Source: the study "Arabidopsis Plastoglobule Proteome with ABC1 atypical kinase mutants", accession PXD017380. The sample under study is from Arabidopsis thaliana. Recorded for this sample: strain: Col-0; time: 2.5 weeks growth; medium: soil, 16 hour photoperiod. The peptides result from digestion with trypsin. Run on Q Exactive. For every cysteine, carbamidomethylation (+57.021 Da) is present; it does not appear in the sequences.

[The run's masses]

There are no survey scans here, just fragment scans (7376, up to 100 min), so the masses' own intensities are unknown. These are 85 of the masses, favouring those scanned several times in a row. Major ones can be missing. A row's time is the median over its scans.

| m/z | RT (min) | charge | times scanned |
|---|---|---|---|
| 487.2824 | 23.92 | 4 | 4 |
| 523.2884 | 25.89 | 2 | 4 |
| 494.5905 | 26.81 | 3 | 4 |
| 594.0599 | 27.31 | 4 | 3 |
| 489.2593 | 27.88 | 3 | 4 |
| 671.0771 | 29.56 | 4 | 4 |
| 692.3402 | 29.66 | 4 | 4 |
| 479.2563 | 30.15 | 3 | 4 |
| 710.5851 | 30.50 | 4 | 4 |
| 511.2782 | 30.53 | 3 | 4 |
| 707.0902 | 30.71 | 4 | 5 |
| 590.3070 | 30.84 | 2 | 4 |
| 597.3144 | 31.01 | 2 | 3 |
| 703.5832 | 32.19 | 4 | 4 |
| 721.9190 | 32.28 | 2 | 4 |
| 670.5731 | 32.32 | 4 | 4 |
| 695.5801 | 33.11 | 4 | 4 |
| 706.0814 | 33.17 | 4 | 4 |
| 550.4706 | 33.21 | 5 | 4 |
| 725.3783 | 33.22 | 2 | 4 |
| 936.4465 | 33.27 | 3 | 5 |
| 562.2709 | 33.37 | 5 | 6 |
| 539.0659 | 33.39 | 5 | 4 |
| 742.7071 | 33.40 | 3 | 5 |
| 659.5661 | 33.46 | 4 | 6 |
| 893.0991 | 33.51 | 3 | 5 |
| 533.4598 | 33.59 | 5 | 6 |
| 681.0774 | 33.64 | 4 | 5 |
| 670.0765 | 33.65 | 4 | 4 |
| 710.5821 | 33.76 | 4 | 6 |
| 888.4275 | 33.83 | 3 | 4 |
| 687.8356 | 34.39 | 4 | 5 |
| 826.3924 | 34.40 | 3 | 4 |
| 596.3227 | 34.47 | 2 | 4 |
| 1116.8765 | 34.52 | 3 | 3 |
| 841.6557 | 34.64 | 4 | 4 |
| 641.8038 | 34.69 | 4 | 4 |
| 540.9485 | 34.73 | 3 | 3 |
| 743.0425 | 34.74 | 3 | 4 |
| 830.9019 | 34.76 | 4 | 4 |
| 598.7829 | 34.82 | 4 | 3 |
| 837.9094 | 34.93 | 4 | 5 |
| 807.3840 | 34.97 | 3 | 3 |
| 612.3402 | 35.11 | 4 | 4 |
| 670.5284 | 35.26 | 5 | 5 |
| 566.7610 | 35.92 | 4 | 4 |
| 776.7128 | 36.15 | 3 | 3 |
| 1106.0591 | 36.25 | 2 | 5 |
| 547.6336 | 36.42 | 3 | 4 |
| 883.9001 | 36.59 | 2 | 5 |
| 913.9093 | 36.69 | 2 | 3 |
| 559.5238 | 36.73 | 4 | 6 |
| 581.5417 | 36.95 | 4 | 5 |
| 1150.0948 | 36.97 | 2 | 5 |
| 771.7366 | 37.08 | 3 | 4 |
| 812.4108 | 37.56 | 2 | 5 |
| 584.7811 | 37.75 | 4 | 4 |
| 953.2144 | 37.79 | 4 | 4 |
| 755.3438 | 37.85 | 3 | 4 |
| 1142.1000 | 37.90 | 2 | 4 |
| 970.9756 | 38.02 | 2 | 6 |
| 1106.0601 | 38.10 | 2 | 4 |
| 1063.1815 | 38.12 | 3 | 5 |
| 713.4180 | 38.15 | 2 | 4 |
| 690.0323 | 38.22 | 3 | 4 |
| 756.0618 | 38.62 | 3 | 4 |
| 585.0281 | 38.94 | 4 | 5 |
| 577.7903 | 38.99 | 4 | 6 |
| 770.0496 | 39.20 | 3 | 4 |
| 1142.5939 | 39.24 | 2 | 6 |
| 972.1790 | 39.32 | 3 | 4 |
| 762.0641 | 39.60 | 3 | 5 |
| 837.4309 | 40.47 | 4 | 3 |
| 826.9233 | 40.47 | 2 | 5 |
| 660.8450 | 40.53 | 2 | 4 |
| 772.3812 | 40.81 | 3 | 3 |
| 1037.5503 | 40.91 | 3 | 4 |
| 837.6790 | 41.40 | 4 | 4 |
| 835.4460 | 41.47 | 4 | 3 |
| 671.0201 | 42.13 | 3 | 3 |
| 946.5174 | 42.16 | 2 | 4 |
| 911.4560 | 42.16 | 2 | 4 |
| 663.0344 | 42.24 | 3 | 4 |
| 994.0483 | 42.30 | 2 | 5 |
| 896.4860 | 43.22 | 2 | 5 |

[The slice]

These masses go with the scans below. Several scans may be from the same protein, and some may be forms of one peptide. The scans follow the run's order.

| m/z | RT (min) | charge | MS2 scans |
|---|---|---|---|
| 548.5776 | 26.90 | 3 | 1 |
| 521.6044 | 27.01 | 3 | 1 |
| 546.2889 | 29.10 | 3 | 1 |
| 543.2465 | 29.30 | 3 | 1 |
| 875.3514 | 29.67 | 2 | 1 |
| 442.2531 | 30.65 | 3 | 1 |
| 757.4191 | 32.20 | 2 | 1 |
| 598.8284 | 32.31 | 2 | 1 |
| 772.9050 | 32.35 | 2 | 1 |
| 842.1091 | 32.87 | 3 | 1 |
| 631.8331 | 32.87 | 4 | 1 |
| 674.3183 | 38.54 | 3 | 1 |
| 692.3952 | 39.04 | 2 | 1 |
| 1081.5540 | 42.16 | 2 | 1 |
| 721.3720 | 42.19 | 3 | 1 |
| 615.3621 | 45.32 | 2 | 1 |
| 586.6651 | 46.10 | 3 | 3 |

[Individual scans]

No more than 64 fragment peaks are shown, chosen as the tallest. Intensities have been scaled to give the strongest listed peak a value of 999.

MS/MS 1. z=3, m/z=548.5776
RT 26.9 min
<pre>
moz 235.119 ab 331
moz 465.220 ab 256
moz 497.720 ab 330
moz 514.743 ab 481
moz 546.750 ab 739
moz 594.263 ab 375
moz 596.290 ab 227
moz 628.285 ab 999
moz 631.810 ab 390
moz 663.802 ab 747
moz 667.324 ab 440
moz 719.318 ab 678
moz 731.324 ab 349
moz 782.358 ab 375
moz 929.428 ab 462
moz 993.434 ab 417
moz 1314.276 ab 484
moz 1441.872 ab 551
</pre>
Sequence: STEAYVFDHSNM(+15.99)AR, 90%
From: Puromycin-sensitive aminopeptidase (MPA1, Q8H0S9)
Annotation:
y9^2 546.75
y5 594.26
y10^2 628.29
y11^2 663.80
y12-H2O^2 719.32
y6 731.32
y7-CH4SO 782.36
y8-CH4SO 929.43
y8 993.43

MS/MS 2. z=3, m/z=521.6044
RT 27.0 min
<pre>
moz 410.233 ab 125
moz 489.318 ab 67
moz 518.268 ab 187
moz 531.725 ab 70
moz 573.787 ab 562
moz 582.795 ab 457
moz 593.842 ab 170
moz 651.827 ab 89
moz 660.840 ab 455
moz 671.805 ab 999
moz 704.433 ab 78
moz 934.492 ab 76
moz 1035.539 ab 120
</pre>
Sequence: ELGVETDDKSALSAK, 90%
From: Lon protease homolog 1, mitochondrial (LON1, P93655)
Annotation:
y8^2 410.23
y10^2 518.27
y11-H2O^2 573.79
y11^2 582.80
y13-H2O^2 651.83
y13^2 660.84
y7 704.43
y9 934.49
y10 1035.54

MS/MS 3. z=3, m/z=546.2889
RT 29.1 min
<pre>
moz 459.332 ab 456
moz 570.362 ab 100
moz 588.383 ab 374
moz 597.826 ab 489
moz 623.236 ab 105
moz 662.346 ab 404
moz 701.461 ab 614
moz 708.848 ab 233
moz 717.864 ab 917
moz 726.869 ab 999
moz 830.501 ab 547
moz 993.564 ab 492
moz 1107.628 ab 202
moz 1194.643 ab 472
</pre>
Sequence: ALEESNYELEGK(+14.02)IK, 75% or ALEESNYELEGKIK(+14.02), 5%
From: Keratin, type I cytoskeletal 10 (KRT10, P13645, Homo sapiens) (or a close relative), a common contaminant
Annotation (best match):
y4 459.33
y5-H2O 570.36
y5 588.38
y10^2 597.83
y11^2 662.35
y6 701.46
y12-H2O^2 717.86
y12^2 726.87
y7 830.50
y8 993.56
y10 1194.64

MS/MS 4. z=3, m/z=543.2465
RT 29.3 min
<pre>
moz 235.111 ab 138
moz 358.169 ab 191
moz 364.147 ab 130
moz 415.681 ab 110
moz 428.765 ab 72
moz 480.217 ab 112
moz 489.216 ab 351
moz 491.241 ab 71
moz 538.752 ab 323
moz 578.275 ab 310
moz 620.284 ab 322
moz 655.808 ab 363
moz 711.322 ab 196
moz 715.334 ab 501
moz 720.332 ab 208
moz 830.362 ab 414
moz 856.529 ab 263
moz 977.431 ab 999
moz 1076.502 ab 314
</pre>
Relative to scan 1, the neutral mass is about 15.99 Da lighter. Moved by the same mass, divided by the ion's charge: scan 1's y5 to 578.28, y6 to 715.33, y8 to 977.43, y9^2 to 538.75, y10^2 to 620.28.
Sequence: STEAYVFDHSNMAR, 99%
From: Puromycin-sensitive aminopeptidase (MPA1, Q8H0S9)
Annotation:
int AY 235.11
y6^2 358.17
y7^2 415.68
y8-H2O^2 480.22
y8^2 489.22
y4 491.24
y9^2 538.75
y5 578.28
y10^2 620.28
y11^2 655.81
y12-H2O^2 711.32
y6 715.33
y12^2 720.33
y7 830.36
y8 977.43
y9 1076.50

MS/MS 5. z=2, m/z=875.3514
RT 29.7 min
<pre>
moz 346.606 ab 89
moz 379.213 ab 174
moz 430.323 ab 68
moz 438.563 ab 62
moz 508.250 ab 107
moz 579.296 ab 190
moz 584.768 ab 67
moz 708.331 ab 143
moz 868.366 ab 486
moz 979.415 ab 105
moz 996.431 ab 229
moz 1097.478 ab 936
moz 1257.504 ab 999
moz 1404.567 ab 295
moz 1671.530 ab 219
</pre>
Sequence: SSGNFCTQCEAEGFR, 90%
From: Puromycin-sensitive aminopeptidase (MPA1, Q8H0S9)
Annotation:
y3 379.21
y4 508.25
y5 579.30
y6 708.33
y7 868.37
y8 996.43
y9 1097.48
y10 1257.50
y11 1404.57

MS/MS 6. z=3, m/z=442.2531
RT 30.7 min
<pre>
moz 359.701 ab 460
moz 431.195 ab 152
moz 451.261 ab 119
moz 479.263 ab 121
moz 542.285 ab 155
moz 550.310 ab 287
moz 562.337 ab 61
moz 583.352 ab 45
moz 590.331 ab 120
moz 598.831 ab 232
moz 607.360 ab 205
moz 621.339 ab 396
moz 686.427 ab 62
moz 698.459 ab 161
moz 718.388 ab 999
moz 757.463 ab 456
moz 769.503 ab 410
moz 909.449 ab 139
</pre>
Sequence: KLLDHPAFDLR, 90%
From: Puromycin-sensitive aminopeptidase (MPA1, Q8H0S9)
Annotation:
y6^2 359.70
int PAFD 431.20
int LLDH 479.26
y9^2 542.29
b5-NH3 590.33
y10^2 598.83
b5 607.36
y5 621.34
y6 718.39

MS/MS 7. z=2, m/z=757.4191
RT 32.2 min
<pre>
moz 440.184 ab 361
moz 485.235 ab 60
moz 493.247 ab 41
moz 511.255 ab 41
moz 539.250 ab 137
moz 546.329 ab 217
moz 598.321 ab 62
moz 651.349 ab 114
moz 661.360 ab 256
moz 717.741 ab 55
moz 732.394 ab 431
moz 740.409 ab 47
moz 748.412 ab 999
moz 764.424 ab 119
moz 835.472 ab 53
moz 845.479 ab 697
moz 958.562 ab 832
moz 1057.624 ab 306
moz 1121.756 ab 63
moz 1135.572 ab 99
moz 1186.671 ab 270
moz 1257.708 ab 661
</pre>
Sequence: QQAEVILADGQLTK, 99%
From: Protein TIC110, chloroplastic (TIC110, Q8LPR9)
Annotation:
b4-NH3 440.18
b5-NH3 539.25
y5 546.33
b6-H2O 651.35
y6 661.36
y7 732.39
prec-H2O^2 748.41
b7-H2O 764.42
b8-H2O 835.47
y8 845.48
y9 958.56
y10 1057.62
b11-H2O 1135.57
y11 1186.67
y12 1257.71

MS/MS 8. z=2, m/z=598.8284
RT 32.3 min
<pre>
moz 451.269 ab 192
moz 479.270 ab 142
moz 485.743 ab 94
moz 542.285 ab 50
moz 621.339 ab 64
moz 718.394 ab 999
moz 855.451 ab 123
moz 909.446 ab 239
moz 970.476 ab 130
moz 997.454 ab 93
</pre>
Compared with scan 6, this peptide measures about 128.10 Da lighter. Shared peaks include scan 6's y5, y6 and y9^2. Shifted by that mass: scan 6's b5 to 479.27 (b4 here).
Sequence: LLDHPAFDLR, 99%
From: Puromycin-sensitive aminopeptidase (MPA1, Q8H0S9)
Annotation:
a4 451.27
b4 479.27
y8^2 485.74
y9^2 542.29
y5 621.34
y6 718.39
y7 855.45
b8 909.45
y8 970.48

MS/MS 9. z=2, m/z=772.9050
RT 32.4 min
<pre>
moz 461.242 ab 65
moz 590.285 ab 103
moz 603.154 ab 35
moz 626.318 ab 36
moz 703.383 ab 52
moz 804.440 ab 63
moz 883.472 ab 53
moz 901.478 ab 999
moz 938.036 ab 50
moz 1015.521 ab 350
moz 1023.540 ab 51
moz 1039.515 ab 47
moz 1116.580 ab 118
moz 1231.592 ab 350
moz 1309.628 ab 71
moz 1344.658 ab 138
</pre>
Sequence: SLLDTNPTIESQAR, 99%
From: Coatomer subunit alpha-2 (At2g21390, Q9SJT9)
Annotation:
y4 461.24
y5 590.29
b6-H2O 626.32
y6 703.38
y8-H2O 883.47
y8 901.48
y9 1015.52
y10 1116.58
y11 1231.59
y12 1344.66

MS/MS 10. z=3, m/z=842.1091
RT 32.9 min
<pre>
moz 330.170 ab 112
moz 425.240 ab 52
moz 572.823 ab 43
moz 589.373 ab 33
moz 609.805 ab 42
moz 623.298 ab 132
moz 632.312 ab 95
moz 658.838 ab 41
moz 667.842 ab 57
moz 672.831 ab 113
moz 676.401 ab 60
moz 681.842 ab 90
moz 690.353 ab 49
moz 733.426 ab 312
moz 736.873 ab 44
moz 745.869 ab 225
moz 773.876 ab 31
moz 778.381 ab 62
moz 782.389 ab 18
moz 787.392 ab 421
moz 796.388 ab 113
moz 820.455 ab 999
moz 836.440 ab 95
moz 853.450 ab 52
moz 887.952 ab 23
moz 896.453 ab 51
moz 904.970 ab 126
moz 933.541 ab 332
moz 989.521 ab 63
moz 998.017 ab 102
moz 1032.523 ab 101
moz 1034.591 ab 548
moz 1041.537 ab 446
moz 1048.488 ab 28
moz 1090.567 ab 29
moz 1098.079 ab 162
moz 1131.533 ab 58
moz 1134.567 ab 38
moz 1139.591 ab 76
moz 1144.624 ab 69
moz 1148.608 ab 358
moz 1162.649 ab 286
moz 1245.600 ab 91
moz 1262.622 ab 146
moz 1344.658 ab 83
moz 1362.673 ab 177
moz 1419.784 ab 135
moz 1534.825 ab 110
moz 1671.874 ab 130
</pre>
Sequence: DITLSSVHHDGTVQTISGSSTILR, 99%
From: Puromycin-sensitive aminopeptidase (MPA1, Q8H0S9)
Annotation:
b3 330.17
b4-H2O 425.24
y11-H2O^2 572.82
y5 589.37
b12-H2O^2 623.30
b12^2 632.31
b13-H2O^2 672.83
y6 676.40
b13^2 681.84
y7 733.43
b14-H2O^2 736.87
b14^2 745.87
b15-H2O^2 787.39
b15^2 796.39
y8 820.46
y16^2 836.44
b8 853.45
b17^2 896.45
y17^2 904.97
y9 933.54
y19-NH3^2 989.52
y19^2 998.02
y20-H2O^2 1032.52
y10 1034.59
y20^2 1041.54
y21^2 1098.08
y22-H2O^2 1139.59
y11-H2O 1144.62
y22^2 1148.61
y11 1162.65
b12-H2O 1245.60
b13-H2O 1344.66
b13 1362.67
y14 1419.78
y15 1534.83
y16 1671.87

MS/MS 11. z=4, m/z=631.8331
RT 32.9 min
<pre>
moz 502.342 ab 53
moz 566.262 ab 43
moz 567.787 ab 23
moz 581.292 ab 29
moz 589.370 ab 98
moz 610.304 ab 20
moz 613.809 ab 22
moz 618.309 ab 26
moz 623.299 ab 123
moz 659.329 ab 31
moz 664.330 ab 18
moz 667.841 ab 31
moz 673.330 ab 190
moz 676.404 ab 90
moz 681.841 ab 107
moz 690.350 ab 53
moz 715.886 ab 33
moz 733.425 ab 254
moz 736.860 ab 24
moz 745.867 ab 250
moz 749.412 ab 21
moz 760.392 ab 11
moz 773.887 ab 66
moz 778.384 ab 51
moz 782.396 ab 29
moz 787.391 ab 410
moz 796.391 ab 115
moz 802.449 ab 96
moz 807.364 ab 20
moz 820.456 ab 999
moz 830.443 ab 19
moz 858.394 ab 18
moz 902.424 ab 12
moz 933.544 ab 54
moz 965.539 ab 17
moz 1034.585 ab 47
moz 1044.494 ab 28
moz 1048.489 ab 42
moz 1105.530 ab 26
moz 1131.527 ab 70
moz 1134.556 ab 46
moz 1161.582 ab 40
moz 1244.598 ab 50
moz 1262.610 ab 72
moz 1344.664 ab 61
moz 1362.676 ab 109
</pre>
Same neutral mass as scan 10, in a different charge state and at about the same time. The peaks in common include scan 10's b14^2, b15^2, y5, y6, y7, y8, y9 and y10.
Sequence: DITLSSVHHDGTVQTISGSSTILR, 90%
From: Puromycin-sensitive aminopeptidase (MPA1, Q8H0S9)
Annotation:
y4 502.34
y5 589.37
b12-H2O^2 623.30
y6 676.40
b13^2 681.84
y7 733.43
b14-H2O^2 736.86
b14^2 745.87
b15-H2O^2 787.39
b15^2 796.39
y8-H2O 802.45
y8 820.46
y9 933.54
y10 1034.59
b10 1105.53
b13-H2O 1344.66
b13 1362.68

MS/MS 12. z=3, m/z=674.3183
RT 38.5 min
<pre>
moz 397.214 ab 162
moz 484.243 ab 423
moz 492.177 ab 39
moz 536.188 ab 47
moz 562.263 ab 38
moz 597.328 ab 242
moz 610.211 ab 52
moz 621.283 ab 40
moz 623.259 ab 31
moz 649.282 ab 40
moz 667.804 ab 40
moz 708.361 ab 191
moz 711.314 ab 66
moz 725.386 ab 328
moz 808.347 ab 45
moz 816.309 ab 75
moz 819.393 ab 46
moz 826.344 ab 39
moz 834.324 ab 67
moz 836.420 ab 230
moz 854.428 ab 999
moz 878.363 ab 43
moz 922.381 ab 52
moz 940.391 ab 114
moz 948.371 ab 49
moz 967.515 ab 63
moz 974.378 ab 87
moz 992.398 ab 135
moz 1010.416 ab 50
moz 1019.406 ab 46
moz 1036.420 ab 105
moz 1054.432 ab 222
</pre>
Sequence: ELTTEIDNNIEQISSYK with an aluminium ion in place of three protons (+23.958 Da) (unlocalised), 90%
From: Keratin, type I cytoskeletal 10 (KRT10, P13645, Homo sapiens) (or a close relative), a common contaminant
Annotation:
y3 397.21
y4 484.24
y5 597.33
y11^2 667.80
y6-NH3 708.36
y6 725.39
b7 826.34
y7-H2O 836.42
y7 854.43
b8-H2O 922.38
b8 940.39
y8 967.52
b9-H2O 1036.42
b9 1054.43

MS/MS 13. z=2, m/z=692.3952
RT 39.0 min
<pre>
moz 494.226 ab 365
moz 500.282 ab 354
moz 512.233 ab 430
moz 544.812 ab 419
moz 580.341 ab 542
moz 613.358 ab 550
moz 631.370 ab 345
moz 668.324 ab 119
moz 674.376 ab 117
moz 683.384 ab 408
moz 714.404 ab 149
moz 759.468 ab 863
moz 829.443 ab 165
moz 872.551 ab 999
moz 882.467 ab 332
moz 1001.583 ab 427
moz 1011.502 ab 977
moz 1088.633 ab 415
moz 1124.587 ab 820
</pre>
Sequence: (-17.03)-QLASELKEELLK, 99%
From: Puromycin-sensitive aminopeptidase (MPA1, Q8H0S9)
Annotation:
b5-H2O 494.23
b5 512.23
y9^2 544.81
y10^2 580.34
y5-H2O 613.36
y5 631.37
prec-H2O^2 683.38
y6 759.47
y7 872.55
b8 882.47
y8 1001.58
b9 1011.50
y9 1088.63
b10 1124.59

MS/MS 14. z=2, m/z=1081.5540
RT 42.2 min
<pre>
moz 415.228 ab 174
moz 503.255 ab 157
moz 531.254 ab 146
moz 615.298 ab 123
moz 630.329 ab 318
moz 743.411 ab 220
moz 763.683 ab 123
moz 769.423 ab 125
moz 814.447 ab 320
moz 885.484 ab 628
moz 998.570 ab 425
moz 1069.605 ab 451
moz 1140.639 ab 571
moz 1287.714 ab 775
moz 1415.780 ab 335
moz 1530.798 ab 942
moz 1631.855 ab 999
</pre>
Sequence: MATNLTDQFAALAALSQNPGK, 99%
From: Puromycin-sensitive aminopeptidase (MPA1, Q8H0S9)
Annotation:
y4 415.23
b5 531.25
y6 630.33
y7 743.41
y8 814.45
y9 885.48
y10 998.57
y11 1069.61
y12 1140.64
y13 1287.71
y14 1415.78
y15 1530.80
y16 1631.86

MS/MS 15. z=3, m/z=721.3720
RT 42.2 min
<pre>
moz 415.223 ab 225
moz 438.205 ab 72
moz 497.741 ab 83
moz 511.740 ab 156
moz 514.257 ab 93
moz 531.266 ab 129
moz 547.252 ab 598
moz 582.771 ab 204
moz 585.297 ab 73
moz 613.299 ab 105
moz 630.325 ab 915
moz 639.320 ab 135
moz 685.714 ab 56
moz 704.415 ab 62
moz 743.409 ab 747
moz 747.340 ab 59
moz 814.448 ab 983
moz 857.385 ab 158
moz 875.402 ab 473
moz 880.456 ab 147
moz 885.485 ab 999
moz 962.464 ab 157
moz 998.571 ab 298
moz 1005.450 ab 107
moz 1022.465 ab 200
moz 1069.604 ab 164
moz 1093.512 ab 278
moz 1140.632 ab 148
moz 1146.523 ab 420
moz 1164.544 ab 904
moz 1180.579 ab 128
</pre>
Same neutral mass as scan 14, in a different charge state and at about the same time. The peaks in common include that scan's b5, y6, y7, y8, y9, y10, y11 and y12.
Sequence: MATNLTDQFAALAALSQNPGK, 99%
From: Puromycin-sensitive aminopeptidase (MPA1, Q8H0S9)
Annotation:
b5 531.27
y6-NH3 613.30
y6 630.33
y7 743.41
b7 747.34
y8 814.45
b8-H2O 857.39
b8 875.40
y9 885.49
y10 998.57
b9-NH3 1005.45
b9 1022.47
y11 1069.60
b10 1093.51
y12 1140.63
b11-H2O 1146.52
b11 1164.54

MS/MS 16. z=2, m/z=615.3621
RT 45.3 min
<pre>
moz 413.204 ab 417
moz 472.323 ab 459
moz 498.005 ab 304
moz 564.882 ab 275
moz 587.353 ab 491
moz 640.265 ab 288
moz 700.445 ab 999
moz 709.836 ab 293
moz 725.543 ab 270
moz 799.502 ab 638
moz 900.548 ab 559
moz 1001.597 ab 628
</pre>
Sequence: DITTVLDLALR, 99%
From: phosphoglucomutase (alpha-D-glucose-1,6-bisphosphate-dependent) (AT9943_LOCUS2029, A0A7G2DSK9)
Annotation:
b4-H2O 413.20
y4 472.32
y5 587.35
y7 799.50
y8 900.55
y9 1001.60

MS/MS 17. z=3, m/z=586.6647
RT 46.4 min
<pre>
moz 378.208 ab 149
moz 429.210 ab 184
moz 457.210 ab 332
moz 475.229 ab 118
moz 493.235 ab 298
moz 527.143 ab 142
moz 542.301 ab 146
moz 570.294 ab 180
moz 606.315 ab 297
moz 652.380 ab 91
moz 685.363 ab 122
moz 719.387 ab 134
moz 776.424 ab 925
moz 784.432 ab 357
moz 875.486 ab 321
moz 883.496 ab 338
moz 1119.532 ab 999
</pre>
Sequence: EPTFIPVVVGLLDSSGK, 90%
From: Puromycin-sensitive aminopeptidase (MPA1, Q8H0S9)
Annotation:
b4-H2O 457.21
b4 475.23
y5 493.24
b5-H2O 570.29
y6 606.32
b6 685.36
y8 776.42
b7 784.43
y9 875.49
b8 883.50

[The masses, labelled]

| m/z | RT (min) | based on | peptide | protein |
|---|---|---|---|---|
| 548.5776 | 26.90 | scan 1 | STEAYVFDHSNM(+15.99)AR | MPA1 |
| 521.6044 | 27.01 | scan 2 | ELGVETDDKSALSAK | LON1 |
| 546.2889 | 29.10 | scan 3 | ALEESNYELEGK(+14.02)IK (site uncertain) | KRT10 of Homo sapiens (or a close relative), a contaminant |
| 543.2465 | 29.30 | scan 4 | STEAYVFDHSNMAR | MPA1 |
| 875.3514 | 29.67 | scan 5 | SSGNFCTQCEAEGFR | MPA1 |
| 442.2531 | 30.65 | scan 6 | KLLDHPAFDLR | MPA1 |
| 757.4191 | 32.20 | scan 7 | QQAEVILADGQLTK | TIC110 |
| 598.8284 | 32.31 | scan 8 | LLDHPAFDLR | MPA1 |
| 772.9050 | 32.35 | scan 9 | SLLDTNPTIESQAR | At2g21390 |
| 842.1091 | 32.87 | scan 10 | DITLSSVHHDGTVQTISGSSTILR | MPA1 |
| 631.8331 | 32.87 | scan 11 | DITLSSVHHDGTVQTISGSSTILR | MPA1 |
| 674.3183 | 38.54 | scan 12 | ELTTEIDNNIEQISSYK, carrying an aluminium ion in place of three protons (+23.958 Da) at an undetermined site | KRT10 of Homo sapiens (or a close relative), a contaminant |
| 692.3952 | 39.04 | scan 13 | (-17.03)-QLASELKEELLK | MPA1 |
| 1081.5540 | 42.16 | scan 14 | MATNLTDQFAALAALSQNPGK | MPA1 |
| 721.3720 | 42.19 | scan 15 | MATNLTDQFAALAALSQNPGK | MPA1 |
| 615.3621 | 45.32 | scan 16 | DITTVLDLALR | phosphoglucomutase (alpha-D-glucose-1,6-bisphosphate-dependent) (A0A7G2DSK9) |
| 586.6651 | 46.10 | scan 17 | EPTFIPVVVGLLDSSGK | MPA1 |

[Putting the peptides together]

- Scans 1, 4, 5, 6, 8, 10, 11, 13, 14, 15 and 17: 8 peptides of Puromycin-sensitive aminopeptidase (MPA1, Q8H0S9). These scans cover residues 116-130, 483-523, 659-670, 677-690, 719-739 and 780-790 of its 883 residues.
- Scans 3 and 12: 2 peptides of Keratin, type I cytoskeletal 10 (KRT10, P13645, Homo sapiens), a common contaminant. These scans cover residues 166-179 and 346-362 of its 584 residues.